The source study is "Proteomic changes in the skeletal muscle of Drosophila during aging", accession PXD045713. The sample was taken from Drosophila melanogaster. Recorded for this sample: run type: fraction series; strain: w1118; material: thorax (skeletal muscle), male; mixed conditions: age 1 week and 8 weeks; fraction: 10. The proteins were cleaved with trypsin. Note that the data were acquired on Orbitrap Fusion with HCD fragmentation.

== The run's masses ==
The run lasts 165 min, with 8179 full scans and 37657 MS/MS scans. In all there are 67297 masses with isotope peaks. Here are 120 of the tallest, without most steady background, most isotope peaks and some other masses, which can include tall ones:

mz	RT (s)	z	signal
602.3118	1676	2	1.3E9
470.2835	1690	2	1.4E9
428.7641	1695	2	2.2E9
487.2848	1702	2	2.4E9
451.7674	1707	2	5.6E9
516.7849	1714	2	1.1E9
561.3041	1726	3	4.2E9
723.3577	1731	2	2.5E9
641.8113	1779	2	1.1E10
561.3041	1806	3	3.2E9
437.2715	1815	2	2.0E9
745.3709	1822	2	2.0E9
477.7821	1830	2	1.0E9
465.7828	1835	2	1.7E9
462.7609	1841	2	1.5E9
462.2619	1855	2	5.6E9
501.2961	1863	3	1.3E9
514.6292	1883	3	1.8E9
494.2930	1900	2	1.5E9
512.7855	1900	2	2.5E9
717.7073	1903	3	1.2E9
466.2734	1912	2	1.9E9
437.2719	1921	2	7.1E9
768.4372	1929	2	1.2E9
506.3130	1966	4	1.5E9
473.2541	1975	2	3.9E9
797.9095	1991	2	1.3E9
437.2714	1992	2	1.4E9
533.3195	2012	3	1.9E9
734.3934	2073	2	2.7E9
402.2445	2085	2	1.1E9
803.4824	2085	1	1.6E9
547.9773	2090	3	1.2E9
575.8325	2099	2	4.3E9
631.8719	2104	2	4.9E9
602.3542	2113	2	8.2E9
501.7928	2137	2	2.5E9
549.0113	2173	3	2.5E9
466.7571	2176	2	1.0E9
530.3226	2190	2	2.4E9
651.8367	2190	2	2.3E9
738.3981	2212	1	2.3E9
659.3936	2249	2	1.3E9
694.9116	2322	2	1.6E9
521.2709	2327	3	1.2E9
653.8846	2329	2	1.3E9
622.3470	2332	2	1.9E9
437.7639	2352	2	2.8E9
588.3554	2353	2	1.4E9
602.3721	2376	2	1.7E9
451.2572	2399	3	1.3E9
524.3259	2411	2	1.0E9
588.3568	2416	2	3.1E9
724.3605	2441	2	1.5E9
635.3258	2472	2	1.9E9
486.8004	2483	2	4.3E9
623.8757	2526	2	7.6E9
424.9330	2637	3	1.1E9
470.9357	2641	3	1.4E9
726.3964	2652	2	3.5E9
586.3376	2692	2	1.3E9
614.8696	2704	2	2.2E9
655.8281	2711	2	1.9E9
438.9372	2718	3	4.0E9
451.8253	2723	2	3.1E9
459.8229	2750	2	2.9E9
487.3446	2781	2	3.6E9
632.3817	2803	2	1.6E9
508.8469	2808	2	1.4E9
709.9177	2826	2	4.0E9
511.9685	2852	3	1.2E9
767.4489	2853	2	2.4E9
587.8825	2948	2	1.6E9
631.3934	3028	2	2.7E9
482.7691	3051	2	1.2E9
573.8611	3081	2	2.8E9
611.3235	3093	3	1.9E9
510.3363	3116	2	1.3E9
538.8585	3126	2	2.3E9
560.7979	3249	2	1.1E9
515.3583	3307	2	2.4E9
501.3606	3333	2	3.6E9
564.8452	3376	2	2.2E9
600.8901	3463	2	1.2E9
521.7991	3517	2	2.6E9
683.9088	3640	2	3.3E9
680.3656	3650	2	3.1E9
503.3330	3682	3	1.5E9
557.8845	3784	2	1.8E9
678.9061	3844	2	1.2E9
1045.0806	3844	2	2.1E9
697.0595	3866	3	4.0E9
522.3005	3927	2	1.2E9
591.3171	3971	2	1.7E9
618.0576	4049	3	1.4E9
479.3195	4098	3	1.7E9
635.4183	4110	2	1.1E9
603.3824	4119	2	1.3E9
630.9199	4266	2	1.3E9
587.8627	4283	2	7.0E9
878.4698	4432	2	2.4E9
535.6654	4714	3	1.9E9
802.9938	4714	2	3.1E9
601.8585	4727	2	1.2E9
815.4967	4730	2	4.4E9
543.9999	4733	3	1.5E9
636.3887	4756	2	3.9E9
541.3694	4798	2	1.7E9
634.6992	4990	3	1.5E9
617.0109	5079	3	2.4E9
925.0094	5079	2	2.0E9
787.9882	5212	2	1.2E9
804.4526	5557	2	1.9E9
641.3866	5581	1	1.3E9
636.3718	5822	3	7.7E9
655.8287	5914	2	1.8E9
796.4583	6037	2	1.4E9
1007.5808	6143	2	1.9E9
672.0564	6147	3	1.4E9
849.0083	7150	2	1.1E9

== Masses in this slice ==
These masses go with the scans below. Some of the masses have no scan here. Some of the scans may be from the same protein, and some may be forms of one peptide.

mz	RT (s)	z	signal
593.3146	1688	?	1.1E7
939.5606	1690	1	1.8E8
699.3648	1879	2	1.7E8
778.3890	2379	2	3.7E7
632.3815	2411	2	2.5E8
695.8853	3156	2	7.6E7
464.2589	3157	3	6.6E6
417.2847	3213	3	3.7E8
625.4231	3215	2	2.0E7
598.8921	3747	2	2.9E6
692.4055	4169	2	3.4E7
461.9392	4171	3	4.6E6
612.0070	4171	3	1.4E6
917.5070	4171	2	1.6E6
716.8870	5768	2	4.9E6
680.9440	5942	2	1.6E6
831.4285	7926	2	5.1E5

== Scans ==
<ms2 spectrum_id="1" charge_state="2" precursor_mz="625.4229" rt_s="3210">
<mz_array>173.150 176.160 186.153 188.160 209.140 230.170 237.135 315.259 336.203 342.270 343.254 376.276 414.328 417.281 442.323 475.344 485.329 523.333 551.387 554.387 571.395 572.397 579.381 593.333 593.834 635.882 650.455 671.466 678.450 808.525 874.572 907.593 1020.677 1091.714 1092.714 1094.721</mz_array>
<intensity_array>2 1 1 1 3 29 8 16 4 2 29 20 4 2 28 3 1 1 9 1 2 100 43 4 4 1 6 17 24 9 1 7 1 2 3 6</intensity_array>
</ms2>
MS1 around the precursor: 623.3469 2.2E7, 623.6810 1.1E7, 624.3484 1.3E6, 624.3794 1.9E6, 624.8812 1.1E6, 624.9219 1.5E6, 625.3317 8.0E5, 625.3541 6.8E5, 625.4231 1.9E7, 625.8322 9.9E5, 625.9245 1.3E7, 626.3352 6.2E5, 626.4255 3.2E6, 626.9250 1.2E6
Putative peptide: [TMT6plex]-IVHVPVK[TMT6plex] (almost certain)
Protein: RH04334p (Vajk2, Q8SZM2)
Peak labels:
VH-28 internal	209.140
intact tag	230.170
VH internal	237.135
a1	315.259
VHV internal	336.203
b1	343.254
y1	376.276
a2	414.328
b2	442.323
y2	475.344
a3	551.387
y3-18	554.387
y3	572.397
b3	579.381
a4	650.455
y4	671.466
b4	678.450
y5	808.525
b6	874.572
y6	907.593

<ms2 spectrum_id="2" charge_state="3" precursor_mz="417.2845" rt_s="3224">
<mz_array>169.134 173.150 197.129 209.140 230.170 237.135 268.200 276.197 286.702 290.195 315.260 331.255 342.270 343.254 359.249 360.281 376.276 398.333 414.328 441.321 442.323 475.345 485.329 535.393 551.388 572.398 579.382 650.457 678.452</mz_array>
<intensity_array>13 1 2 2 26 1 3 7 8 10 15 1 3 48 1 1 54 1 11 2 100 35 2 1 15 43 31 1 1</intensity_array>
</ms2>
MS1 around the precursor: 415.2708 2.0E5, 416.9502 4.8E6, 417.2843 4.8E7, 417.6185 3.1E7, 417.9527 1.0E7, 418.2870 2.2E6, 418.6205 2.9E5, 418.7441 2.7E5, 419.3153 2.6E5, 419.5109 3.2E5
The same neutral mass as scan 1, in a different charge state and at about the same time. The peaks in common include that scan's b1, b2, b3, b4, y1, y2 and y3.
Putative peptide: [TMT6plex]-IVHVPVK[TMT6plex] (almost certain)
Protein: RH04334p (Vajk2, Q8SZM2)
Peak labels:
VP-28 internal	169.134
VP internal	197.129
VH-28 internal	209.140
intact tag	230.170
VH internal	237.135
y3^2	286.702
b3^2	290.195
a1	315.260
b1	343.254
y1-17	359.249
y1	376.276
a2	414.328
b2	442.323
y2	475.345
a3	551.388
y3	572.398
b3	579.382
a4	650.457
b4	678.452

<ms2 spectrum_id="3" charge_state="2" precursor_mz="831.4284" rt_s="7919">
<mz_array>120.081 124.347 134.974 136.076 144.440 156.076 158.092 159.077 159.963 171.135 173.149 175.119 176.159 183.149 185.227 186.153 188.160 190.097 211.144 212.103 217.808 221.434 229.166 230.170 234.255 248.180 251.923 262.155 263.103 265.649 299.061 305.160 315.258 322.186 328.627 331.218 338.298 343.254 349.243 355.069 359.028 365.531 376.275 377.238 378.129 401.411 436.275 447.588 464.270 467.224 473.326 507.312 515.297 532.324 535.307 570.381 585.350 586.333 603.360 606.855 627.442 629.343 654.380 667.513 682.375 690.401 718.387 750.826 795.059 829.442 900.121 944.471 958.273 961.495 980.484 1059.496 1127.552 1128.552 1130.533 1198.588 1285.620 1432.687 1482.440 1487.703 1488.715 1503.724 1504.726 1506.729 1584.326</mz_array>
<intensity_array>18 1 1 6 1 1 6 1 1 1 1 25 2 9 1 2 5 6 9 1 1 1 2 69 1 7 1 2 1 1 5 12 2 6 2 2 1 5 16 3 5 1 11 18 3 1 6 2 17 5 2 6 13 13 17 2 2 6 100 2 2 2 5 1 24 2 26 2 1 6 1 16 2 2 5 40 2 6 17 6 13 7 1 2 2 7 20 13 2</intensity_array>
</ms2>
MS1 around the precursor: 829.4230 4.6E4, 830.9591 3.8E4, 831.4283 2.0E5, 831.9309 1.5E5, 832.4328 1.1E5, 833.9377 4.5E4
Putative peptide: [TMT6plex]-FSAFFDDAPIFR (almost certain)
Protein: RNA helicase (l(2)37Cb, Q9VIZ3)
Peak labels:
immonium F	120.081
y1-17	158.092
SA internal	159.077
y1	175.119
PI-28 internal	183.149
PI internal	211.144
intact tag	230.170
FD internal	263.103
y2-17	305.160
y2	322.186
a1	349.243
b1	377.238
FDD internal	378.129
a2	436.275
b2	464.270
a3	507.312
y4-17	515.297
y4	532.324
b3	535.307
y5-17	586.333
y5	603.360
a4	654.380
b4	682.375
y6	718.387
b5	829.442
b6	944.471
y8	980.484
b7	1059.496
y9	1127.552
b8	1130.533
y10	1198.588
y11	1285.620

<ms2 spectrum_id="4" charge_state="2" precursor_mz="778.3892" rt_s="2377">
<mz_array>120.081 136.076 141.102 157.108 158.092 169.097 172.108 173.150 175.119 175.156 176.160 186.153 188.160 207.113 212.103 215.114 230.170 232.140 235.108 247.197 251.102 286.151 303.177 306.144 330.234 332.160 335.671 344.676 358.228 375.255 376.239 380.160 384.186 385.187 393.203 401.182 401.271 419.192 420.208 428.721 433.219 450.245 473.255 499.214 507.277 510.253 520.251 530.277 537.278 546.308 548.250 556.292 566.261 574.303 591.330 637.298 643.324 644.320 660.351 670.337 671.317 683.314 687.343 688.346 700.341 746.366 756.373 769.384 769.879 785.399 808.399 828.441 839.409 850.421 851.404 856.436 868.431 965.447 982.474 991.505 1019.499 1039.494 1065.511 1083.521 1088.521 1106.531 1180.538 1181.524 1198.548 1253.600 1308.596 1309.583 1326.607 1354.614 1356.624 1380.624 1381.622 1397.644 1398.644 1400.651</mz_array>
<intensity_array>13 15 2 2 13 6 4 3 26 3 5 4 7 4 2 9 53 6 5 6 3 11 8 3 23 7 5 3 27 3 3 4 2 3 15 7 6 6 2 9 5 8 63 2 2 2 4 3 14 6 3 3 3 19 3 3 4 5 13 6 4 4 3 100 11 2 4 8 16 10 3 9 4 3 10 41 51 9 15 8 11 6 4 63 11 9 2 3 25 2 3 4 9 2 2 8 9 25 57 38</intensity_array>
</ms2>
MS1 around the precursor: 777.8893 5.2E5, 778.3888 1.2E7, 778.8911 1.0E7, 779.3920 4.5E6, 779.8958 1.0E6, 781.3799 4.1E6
Putative peptide: [TMT6plex]-QDTNPAYSFAGR (almost certain)
Protein: Uncharacterized protein, isoform I (Dmel\CG8086, M9PB71)
Peak labels:
immonium F	120.081
immonium Y	136.076
PA-28 internal	141.102
y1-18	157.108
y1-17	158.092
PA internal	169.097
y1	175.119
AY-28 internal	207.113
NP internal	212.103
y2-17	215.114
intact tag	230.170
y2	232.140
AY internal	235.108
YS internal	251.102
y3-17	286.151
y3	303.177
SFA internal	306.144
a1	330.234
PAY internal	332.160
b1	358.228
TNPA internal	384.186
PAYS internal	419.192
y4-17	433.219
y4	450.245
b2	473.255
y5-17	520.251
y5	537.278
a3	546.308
b3-18	556.292
PAYSF internal	566.261
b3	574.303
PAYSFA internal	637.298
a4	660.351
b4-18	670.337
b4-17	671.317
y6-17	683.314
b4	688.346
y6	700.341
precursor-18^2	769.384
precursor-17^2	769.879
b5	785.399
a6	828.441
b6-17	839.409
y8-18	850.421
y8-17	851.404
b6	856.436
y8	868.431
y9-17	965.447
y9	982.474
a7	991.505
b7	1019.499
y10-18	1065.511
y10	1083.521
b8-18	1088.521
b8	1106.531
y11-18	1180.538
y11-17	1181.524
y11	1198.548
b9	1253.600

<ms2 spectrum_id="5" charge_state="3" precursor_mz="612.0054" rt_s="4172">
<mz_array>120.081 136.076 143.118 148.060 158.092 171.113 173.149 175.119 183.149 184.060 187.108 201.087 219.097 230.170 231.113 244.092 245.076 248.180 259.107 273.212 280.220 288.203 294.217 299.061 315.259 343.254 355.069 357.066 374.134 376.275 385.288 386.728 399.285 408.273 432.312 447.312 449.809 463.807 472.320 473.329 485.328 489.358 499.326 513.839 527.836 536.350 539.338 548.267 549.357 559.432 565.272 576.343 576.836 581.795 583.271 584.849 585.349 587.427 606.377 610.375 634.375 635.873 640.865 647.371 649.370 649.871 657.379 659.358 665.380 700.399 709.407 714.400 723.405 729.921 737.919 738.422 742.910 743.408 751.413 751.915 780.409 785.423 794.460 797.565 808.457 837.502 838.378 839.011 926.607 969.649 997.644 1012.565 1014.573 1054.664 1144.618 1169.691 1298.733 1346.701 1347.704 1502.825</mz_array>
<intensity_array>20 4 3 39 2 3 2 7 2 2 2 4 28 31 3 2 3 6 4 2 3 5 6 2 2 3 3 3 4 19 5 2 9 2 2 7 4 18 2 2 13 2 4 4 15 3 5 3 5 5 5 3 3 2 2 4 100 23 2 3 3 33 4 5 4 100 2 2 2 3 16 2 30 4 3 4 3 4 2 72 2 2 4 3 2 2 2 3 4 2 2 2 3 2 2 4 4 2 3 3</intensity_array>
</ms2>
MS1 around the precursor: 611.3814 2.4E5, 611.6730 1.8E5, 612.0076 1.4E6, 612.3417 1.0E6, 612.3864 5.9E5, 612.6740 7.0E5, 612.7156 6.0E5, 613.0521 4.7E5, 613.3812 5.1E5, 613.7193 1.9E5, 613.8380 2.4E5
Putative peptide: [TMT6plex]-K[TMT6plex]PIEQDEFGLAE (almost certain)
Protein: Double-stranded RNA-specific editase Adar (Adar, Q9NII1)
Peak labels:
immonium F	120.081
GL-28 internal	143.118
y1	148.060
GL internal	171.113
y2-18	201.087
y2	219.097
intact tag	230.170
QD internal	244.092
DE internal	245.076
b1^2	294.217
b3^2	399.285
b4^2	463.807
b5^2	527.836
a1	559.432
b6-18^2	576.343
b6-17^2	576.836
PIEQD internal	583.271
b6^2	585.349
b1	587.427
b7-18^2	640.865
b7^2	649.871
b8-18^2	714.400
b8^2	723.405
b9-18^2	742.910
b9-17^2	743.408
b9^2	751.915
b3	797.565
b10^2	808.457
b4	926.607
b5	1054.664
b6	1169.691
b7	1298.733
b9	1502.825

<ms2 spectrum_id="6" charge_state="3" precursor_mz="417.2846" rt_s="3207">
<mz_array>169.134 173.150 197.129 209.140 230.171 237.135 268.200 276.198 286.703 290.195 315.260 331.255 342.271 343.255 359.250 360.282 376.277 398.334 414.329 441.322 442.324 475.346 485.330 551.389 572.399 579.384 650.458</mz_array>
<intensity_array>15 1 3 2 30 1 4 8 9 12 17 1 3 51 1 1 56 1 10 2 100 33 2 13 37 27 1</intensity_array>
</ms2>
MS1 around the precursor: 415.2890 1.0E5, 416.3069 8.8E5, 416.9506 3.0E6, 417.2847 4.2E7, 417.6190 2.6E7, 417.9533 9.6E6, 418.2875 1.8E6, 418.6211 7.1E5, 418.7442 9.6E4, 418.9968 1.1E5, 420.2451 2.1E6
The same precursor as scan 2 and at about the same time. Recurring here: that scan's b1, b2, b3, b3^2, y1, y2, y3 and y3^2.
Putative peptide: [TMT6plex]-IVHVPVK[TMT6plex] (almost certain)
Protein: RH04334p (Vajk2, Q8SZM2)
Peak labels:
VP-28 internal	169.134
VP internal	197.129
VH-28 internal	209.140
intact tag	230.171
VH internal	237.135
y3^2	286.703
b3^2	290.195
a1	315.260
b1	343.255
y1-17	359.250
y1	376.277
a2	414.329
b2	442.324
y2	475.346
a3	551.389
y3	572.399
b3	579.384

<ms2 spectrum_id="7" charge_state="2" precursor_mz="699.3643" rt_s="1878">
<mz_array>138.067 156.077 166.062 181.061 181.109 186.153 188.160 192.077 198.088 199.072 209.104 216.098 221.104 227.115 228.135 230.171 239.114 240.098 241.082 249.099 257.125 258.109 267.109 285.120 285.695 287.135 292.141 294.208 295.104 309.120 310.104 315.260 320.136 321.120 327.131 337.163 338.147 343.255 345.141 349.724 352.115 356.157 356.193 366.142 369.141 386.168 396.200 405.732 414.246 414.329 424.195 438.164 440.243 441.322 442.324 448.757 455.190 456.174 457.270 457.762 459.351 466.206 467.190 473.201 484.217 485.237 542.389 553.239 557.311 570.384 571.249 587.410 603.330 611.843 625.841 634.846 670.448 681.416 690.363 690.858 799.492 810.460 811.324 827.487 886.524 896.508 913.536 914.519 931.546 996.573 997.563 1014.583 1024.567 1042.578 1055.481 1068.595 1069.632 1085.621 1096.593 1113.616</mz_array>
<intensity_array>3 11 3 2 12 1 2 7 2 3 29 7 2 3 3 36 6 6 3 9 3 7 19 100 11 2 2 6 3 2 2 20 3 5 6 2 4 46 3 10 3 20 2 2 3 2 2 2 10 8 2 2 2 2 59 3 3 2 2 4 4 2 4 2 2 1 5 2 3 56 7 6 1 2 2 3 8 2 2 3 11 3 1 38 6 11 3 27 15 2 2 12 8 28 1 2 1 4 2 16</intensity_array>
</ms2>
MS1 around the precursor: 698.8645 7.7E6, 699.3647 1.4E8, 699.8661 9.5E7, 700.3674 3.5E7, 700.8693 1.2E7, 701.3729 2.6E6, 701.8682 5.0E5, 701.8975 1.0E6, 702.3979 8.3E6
Putative peptide: [TMT6plex]-LVQQESQAHE (almost certain)
Protein: GH09623p (Dmel\CG6330, Q9VBA0)
Peak labels:
AH-28 internal	181.109
SQ-18 internal	198.088
AH internal	209.104
SQ internal	216.098
VQ internal	228.135
intact tag	230.171
QE-18 internal	240.098
QQ internal	257.125
QE internal	258.109
y2-18	267.109
y2	285.120
SQA internal	287.135
a1	315.260
QES-18 internal	327.131
QAH internal	337.163
y3-18	338.147
b1	343.255
QES internal	345.141
y3	356.157
VQQ internal	356.193
QQE internal	386.168
a2	414.329
SQAH internal	424.195
b2	442.324
y4-18	466.206
y4-17	467.190
QQES internal	473.201
y4	484.217
VQQE internal	485.237
a3	542.389
y5-18	553.239
b3	570.384
y5	571.249
b9^2	625.841
b4-17	681.416
precursor-18^2	690.363
precursor-17^2	690.858
a5	799.492
b5-17	810.460
y7-17	811.324
b5	827.487
a6	886.524
b6-18	896.508
b6	914.519
a7	1014.583
b7-18	1024.567
b7	1042.578
y9	1055.481
a8	1085.621
b8-17	1096.593
b8	1113.616

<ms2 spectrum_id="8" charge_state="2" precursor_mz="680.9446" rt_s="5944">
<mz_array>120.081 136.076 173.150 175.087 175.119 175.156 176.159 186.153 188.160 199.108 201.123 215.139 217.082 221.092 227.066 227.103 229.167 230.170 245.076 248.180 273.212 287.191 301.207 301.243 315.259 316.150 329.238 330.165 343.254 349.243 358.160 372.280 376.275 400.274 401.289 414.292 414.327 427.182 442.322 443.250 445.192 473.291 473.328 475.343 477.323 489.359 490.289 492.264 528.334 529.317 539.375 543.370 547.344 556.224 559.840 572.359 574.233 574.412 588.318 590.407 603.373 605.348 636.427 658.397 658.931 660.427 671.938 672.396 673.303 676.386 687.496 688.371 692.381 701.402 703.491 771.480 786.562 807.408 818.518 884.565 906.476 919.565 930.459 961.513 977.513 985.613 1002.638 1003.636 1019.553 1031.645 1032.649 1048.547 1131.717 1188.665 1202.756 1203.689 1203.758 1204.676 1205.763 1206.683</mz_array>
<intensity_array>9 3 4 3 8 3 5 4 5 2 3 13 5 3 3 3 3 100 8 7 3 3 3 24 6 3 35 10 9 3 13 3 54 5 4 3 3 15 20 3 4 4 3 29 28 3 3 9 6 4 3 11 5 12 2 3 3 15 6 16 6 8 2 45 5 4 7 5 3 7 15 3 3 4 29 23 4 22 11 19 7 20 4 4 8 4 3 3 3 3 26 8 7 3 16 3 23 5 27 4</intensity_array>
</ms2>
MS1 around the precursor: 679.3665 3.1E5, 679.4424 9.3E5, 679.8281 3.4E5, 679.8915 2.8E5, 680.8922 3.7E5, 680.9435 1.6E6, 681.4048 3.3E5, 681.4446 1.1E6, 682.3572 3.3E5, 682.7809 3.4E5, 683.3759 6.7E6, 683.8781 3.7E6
Putative peptide: [TMT6plex]-VLTDLITK[TMT6plex] (almost certain)
Protein: RE39339p (Pdpr, Q8MQN6)
Peak labels:
intact tag	230.170
a1	301.243
b1	329.238
LTD internal	330.165
y1	376.275
a2	414.327
b2	442.322
LTDL internal	443.250
y2	477.323
b3	543.370
y3	590.407
b4	658.397
precursor-18^2	671.938
y4	703.491
b5	771.480
y5	818.518
b6	884.565
y6	919.565
b7	985.613
y7	1032.649

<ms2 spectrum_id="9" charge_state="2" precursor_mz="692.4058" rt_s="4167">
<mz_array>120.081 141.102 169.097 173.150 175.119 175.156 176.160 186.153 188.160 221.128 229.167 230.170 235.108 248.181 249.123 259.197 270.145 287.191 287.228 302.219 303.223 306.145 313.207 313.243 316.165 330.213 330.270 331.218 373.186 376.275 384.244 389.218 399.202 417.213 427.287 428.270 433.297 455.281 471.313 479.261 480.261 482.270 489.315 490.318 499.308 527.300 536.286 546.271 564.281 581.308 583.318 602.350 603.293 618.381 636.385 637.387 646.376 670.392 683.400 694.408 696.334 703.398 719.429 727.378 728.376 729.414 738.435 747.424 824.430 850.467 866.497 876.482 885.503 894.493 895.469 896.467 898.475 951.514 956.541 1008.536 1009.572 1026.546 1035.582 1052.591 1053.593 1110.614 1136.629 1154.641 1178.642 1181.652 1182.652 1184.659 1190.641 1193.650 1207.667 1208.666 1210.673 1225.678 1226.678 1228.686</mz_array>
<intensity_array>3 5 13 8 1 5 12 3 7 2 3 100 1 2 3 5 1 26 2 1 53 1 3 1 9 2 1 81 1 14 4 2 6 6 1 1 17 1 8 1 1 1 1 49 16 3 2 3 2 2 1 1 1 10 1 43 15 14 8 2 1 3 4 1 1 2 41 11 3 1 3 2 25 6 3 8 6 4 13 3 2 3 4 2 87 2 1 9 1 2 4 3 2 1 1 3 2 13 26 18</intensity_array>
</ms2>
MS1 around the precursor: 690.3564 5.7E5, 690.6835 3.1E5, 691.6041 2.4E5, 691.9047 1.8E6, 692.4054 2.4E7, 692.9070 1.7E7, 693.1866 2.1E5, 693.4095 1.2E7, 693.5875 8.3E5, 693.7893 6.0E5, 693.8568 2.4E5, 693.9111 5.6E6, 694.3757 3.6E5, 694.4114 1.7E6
Putative peptide: [TMT6plex]-TPAFTFGGK[TMT6plex] (almost certain)
Protein: Uncharacterized protein, isoform I (Dmel\CG8086, M9PB71)
Peak labels:
immonium F	120.081
PA-28 internal	141.102
PA internal	169.097
FT-28 internal	221.128
intact tag	230.170
FT internal	249.123
a1	303.223
TFG internal	306.145
PAF internal	316.165
b1	331.218
y1	376.275
PAFT internal	417.213
b2	428.270
y2	433.297
a3	471.313
y3	490.318
b3	499.308
y8^2	527.300
PAFTF internal	564.281
a4	618.381
y4	637.387
b4	646.376
precursor-18^2	683.400
a5	719.429
b5-18	729.414
y5	738.435
b5	747.424
a6	866.497
b6-18	876.482
y6	885.503
b6	894.493
b7	951.514
y7	956.541
b8	1008.536
y8-18	1035.582
y8	1053.593

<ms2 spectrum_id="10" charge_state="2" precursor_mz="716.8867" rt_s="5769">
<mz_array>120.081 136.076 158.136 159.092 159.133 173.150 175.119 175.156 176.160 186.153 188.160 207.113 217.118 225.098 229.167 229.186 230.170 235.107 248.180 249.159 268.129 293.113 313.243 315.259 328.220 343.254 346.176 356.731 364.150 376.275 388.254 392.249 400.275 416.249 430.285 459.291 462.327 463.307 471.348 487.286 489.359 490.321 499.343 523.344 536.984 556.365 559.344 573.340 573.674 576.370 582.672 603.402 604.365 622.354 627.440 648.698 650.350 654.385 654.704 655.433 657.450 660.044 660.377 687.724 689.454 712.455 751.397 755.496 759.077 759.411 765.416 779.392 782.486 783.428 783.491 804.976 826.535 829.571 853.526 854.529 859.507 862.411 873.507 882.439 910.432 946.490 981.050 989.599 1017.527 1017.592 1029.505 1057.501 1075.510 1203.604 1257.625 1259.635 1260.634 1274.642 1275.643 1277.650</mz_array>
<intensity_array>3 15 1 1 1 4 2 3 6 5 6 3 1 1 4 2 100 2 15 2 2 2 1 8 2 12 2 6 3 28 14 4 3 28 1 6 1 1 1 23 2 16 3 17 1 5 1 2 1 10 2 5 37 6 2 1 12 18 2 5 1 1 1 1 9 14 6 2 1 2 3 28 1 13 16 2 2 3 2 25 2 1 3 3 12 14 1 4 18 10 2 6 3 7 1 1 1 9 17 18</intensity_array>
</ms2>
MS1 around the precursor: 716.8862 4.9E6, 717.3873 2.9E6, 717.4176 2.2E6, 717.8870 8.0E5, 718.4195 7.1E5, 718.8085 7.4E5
Putative peptide: [TMT6plex]-WAYEMFK[TMT6plex] (almost certain)
Protein: Acetyl-CoA carboxylase, isoform A (Acc, A1Z784)
Peak labels:
immonium F	120.081
immonium Y	136.076
immonium W	159.092
intact tag	230.170
AYE internal	364.150
y1	376.275
a1	388.254
b1	416.249
a2	459.291
b2	487.286
y2	523.344
a3	622.354
b3	650.350
y3	654.385
a4	751.397
y4-18	765.416
b4	779.392
y4	783.428
a5	882.439
b5	910.432
y5	946.490
y6	1017.527
a6	1029.505
b6	1057.501

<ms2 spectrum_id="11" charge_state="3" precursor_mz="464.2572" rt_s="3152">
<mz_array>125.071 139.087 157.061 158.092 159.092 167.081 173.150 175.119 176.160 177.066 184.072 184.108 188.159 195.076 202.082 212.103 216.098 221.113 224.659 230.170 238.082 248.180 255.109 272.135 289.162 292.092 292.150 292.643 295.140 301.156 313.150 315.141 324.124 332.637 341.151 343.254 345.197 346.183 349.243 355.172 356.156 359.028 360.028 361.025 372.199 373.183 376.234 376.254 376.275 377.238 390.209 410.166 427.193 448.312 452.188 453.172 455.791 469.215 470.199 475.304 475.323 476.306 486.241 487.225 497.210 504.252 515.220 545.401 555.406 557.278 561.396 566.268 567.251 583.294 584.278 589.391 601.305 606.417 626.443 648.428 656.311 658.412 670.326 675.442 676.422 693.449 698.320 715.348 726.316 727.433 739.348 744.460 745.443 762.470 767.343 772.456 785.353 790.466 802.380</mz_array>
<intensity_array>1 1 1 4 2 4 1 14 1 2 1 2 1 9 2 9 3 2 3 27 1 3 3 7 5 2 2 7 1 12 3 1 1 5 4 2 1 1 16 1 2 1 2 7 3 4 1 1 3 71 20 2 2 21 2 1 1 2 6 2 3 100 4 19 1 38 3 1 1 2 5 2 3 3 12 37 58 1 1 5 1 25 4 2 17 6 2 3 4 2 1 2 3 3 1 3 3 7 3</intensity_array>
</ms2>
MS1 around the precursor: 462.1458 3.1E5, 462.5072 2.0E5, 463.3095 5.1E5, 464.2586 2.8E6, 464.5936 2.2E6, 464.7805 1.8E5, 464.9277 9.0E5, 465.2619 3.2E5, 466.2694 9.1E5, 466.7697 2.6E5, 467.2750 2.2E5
Putative peptide: [TMT6plex]-FVLSNPNTNR (highly likely)
Protein: LD35843p (Dmel\CG8187, Q7K1W5)
Peak labels:
y1-17	158.092
y1	175.119
SN-18 internal	184.072
NP-28 internal	184.108
SN internal	202.082
NP internal	212.103
NT internal	216.098
intact tag	230.170
y2-17	272.135
y2	289.162
y5-18^2	292.150
y5-17^2	292.643
PNT-18 internal	295.140
y5^2	301.156
PNT internal	313.150
a1	349.243
y3-18	372.199
y3-17	373.183
b1	377.238
y3	390.209
NPNT internal	427.193
a2	448.312
b2	476.306
y4-18	486.241
y4-17	487.225
y4	504.252
a3	561.396
y5-18	583.294
y5-17	584.278
b3	589.391
y5	601.305
a4	648.428
b4-18	658.412
b4	676.422
y6-17	698.320
y6	715.348
a5	762.470
b5-18	772.456
y7-17	785.353
b5	790.466
y7	802.380

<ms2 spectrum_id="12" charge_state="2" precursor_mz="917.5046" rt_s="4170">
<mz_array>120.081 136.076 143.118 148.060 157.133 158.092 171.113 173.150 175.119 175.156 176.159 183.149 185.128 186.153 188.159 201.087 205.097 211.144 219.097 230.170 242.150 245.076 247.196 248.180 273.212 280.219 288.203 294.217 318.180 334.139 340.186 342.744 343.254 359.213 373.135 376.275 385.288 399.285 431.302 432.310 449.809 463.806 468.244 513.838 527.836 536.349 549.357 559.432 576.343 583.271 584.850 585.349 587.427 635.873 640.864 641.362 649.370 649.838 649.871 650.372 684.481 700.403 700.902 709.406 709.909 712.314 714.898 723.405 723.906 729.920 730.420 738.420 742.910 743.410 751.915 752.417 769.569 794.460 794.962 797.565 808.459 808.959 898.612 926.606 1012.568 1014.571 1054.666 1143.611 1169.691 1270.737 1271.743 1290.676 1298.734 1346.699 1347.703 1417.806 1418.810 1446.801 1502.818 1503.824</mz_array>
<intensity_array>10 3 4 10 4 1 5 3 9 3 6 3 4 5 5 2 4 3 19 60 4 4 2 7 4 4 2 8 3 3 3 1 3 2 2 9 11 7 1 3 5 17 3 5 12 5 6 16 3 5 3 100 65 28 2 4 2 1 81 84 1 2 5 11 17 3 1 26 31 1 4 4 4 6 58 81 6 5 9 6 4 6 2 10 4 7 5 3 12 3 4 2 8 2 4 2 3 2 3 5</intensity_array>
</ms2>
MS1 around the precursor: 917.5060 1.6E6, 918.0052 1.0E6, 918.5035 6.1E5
Same neutral mass as scan 5, at another charge and at about the same time. The peaks in common include that scan's b7, b7^2, b8^2, b9, b9^2, b10^2, y1 and y2.
Putative peptide: [TMT6plex]-K[TMT6plex]PIEQDEFGLAE (almost certain)
Protein: Double-stranded RNA-specific editase Adar (Adar, Q9NII1)
Peak labels:
immonium F	120.081
GL-28 internal	143.118
y1	148.060
LA-28 internal	157.133
GL internal	171.113
PI-28 internal	183.149
LA internal	185.128
y2-18	201.087
FG internal	205.097
PI internal	211.144
y2	219.097
intact tag	230.170
GLA internal	242.150
DE internal	245.076
FGL internal	318.180
EFG internal	334.139
PIE internal	340.186
EQD internal	373.135
PIEQ internal	468.244
a1	559.432
b6-18^2	576.343
PIEQD internal	583.271
b6^2	585.349
b1	587.427
b7-18^2	640.864
b7-17^2	641.362
b7^2	649.871
b7^2 iso1	650.372
b2	684.481
PIEQDE internal	712.314
b8-17^2	714.898
b8^2	723.405
b8^2 iso1	723.906
b9-18^2	742.910
b9-18^2 iso1	743.410
b9^2	751.915
b9^2 iso1	752.417
a3	769.569
b3	797.565
b10^2	808.459
b10^2 iso1	808.959
a4	898.612
b4	926.606
b5	1054.666
b6	1169.691
a7	1270.737
a7 iso1	1271.743
b7	1298.734
b9	1502.818
b9 iso1	1503.824

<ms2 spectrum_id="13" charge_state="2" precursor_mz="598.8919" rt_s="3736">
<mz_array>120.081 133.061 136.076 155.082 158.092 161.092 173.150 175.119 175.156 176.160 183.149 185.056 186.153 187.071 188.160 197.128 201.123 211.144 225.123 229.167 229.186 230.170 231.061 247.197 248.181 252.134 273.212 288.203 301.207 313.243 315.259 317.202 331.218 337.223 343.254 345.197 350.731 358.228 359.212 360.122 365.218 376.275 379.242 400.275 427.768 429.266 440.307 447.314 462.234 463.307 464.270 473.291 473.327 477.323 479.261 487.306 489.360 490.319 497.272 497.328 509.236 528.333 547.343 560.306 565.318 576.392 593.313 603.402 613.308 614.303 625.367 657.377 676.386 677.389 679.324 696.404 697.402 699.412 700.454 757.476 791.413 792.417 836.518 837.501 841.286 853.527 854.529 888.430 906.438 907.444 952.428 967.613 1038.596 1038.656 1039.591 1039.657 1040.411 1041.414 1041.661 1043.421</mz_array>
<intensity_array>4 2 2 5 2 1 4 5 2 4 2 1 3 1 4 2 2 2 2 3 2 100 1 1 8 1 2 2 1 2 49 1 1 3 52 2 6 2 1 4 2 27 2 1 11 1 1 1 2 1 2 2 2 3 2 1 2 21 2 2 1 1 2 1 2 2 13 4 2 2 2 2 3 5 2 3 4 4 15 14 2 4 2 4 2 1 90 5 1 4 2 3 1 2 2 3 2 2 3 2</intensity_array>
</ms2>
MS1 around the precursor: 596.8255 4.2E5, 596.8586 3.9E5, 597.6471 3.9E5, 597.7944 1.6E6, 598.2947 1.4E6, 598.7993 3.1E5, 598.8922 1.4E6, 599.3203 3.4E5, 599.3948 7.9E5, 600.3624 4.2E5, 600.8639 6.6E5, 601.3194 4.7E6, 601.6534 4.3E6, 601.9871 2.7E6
Putative peptide: [TMT6plex]-IPGPLNK[TMT6plex] (highly likely)
Protein: Asparagine synthetase [glutamine-hydrolyzing] (AsnS, Q7KTW9)
Peak labels:
PG internal	155.082
PL-28 internal	183.149
PL internal	211.144
intact tag	230.170
PGP internal	252.134
a1	315.259
b1	343.254
y4^2	350.731
PGPL internal	365.218
y1	376.275
y5^2	379.242
y6^2	427.768
b2	440.307
y2-17	473.291
PGPLN internal	479.261
y2	490.319
b3	497.328
y3	603.402
y4	700.454
y5	757.476
y6-17	837.501
y6	854.529

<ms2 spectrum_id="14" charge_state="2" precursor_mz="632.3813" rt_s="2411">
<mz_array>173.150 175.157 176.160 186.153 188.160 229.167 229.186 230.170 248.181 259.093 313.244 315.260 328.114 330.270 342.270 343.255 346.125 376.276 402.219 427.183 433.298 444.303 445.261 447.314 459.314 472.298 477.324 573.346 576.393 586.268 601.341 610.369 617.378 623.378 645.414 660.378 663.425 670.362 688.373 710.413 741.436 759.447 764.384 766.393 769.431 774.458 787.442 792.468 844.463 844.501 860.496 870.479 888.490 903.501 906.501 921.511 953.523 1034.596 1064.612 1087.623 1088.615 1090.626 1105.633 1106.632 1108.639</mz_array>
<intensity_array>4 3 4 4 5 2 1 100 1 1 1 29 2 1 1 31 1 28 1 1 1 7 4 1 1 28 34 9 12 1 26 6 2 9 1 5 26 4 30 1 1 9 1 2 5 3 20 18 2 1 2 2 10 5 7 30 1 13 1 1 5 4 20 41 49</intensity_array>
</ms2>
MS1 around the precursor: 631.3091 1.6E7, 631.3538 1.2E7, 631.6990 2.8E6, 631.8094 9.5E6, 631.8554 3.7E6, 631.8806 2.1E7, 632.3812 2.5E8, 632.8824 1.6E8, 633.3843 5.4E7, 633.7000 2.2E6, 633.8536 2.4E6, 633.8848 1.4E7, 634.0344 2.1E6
Putative peptide: [TMT6plex]-IEESVTK[TMT6plex] (almost certain)
Protein: Acetyl-CoA carboxylase, isoform A (Acc, A1Z784)
Peak labels:
intact tag	230.170
EE internal	259.093
a1	315.260
EES-18 internal	328.114
b1	343.255
EES internal	346.125
y1	376.276
a2	444.303
y2-18	459.314
b2	472.298
y2	477.324
a3	573.346
y3	576.393
b3	601.341
precursor-18^2	623.378
y4-18	645.414
a4	660.378
y4	663.425
b4-18	670.362
b4	688.373
a5	759.447
b5-18	769.431
y5-18	774.458
b5	787.442
y5	792.468
a6	860.496
b6-18	870.479
b6	888.490
y6-18	903.501
y6	921.511

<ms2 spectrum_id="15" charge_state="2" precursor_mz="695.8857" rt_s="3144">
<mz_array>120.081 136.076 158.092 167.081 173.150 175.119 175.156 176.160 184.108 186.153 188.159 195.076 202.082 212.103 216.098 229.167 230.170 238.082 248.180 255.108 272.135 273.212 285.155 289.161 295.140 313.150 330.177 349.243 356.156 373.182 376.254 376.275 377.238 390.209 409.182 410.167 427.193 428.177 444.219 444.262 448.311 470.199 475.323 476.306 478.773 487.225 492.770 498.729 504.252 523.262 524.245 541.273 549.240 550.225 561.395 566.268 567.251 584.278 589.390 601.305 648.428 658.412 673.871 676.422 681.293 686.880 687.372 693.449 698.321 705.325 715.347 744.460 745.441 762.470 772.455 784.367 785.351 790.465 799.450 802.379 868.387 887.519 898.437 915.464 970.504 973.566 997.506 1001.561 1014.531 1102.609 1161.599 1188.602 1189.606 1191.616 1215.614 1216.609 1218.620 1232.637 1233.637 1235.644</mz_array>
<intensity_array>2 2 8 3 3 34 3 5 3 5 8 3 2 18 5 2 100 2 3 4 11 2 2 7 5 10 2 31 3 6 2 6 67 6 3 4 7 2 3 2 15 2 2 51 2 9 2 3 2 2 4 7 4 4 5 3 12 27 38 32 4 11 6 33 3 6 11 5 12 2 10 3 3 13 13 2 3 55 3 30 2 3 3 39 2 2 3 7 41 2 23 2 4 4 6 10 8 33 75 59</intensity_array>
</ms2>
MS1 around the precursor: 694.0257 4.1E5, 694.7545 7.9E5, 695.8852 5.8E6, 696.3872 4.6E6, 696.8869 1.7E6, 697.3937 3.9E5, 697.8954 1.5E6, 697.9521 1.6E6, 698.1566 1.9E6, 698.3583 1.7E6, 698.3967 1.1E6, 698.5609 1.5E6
The same neutral mass as scan 11, at another charge and at about the same time. The peaks in common include scan 11's b5, y1, y2, y3, y4, y5, y6 and y7.
Putative peptide: [TMT6plex]-FVLSNPNTNR (almost certain)
Protein: LD35843p (Dmel\CG8187, Q7K1W5)
Peak labels:
immonium F	120.081
y1-17	158.092
y1	175.119
NP-28 internal	184.108
SN internal	202.082
NP internal	212.103
NT internal	216.098
intact tag	230.170
y2-17	272.135
y2	289.161
PNT-18 internal	295.140
PNT internal	313.150
a1	349.243
y3-17	373.182
b1	377.238
y3	390.209
NPNT internal	427.193
a2	448.311
b2	476.306
y4-17	487.225
y4	504.252
a3	561.395
y5-17	584.278
b3	589.390
y5	601.305
a4	648.428
b4-18	658.412
b4	676.422
precursor-18^2	686.880
precursor-17^2	687.372
y6-17	698.321
y6	715.347
a5	762.470
b5-18	772.455
y7-18	784.367
y7-17	785.351
b5	790.465
y7	802.379
b6	887.519
y8-17	898.437
y8	915.464
a7	973.566
y9-17	997.506
b7	1001.561
y9	1014.531
b8	1102.609

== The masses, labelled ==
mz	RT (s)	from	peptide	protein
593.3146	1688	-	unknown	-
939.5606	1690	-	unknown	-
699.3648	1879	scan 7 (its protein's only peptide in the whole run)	[TMT6plex]-LVQQESQAHE	GH09623p (Q9VBA0) (rests on one peptide)
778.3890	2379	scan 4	[TMT6plex]-QDTNPAYSFAGR	Uncharacterized protein, isoform I (M9PB71)
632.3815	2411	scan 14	[TMT6plex]-IEESVTK[TMT6plex]	Acc
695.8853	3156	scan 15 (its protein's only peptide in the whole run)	[TMT6plex]-FVLSNPNTNR	LD35843p (Q7K1W5) (rests on one peptide)
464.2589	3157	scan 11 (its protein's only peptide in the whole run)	[TMT6plex]-FVLSNPNTNR	LD35843p (Q7K1W5) (rests on one peptide)
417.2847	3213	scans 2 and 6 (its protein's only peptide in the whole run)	[TMT6plex]-IVHVPVK[TMT6plex]	Vajk2 (rests on one peptide)
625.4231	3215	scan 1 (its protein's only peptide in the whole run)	[TMT6plex]-IVHVPVK[TMT6plex]	Vajk2 (rests on one peptide)
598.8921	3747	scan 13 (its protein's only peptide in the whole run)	[TMT6plex]-IPGPLNK[TMT6plex]	AsnS (rests on one peptide)
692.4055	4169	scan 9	[TMT6plex]-TPAFTFGGK[TMT6plex]	Uncharacterized protein, isoform I (M9PB71)
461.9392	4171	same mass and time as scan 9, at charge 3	[TMT6plex]-TPAFTFGGK[TMT6plex]	Uncharacterized protein, isoform I (M9PB71)
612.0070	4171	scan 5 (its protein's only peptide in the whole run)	[TMT6plex]-K[TMT6plex]PIEQDEFGLAE	Adar (rests on one peptide)
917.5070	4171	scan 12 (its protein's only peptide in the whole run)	[TMT6plex]-K[TMT6plex]PIEQDEFGLAE	Adar (rests on one peptide)
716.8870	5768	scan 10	[TMT6plex]-WAYEMFK[TMT6plex]	Acc
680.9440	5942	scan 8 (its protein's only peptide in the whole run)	[TMT6plex]-VLTDLITK[TMT6plex]	Pdpr (rests on one peptide)
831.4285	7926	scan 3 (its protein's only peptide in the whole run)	[TMT6plex]-FSAFFDDAPIFR	l(2)37Cb (rests on one peptide)

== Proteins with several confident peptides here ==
- Scans 4 and 9: 2 peptides of Uncharacterized protein, isoform I (Dmel\CG8086, M9PB71). These scans cover residues 414-422 and 642-653 of its 1603 residues.
- Scans 10 and 14: 2 peptides of Acetyl-CoA carboxylase, isoform A (Acc, A1Z784). These scans cover residues 282-288 and 1619-1625 of its 2482 residues.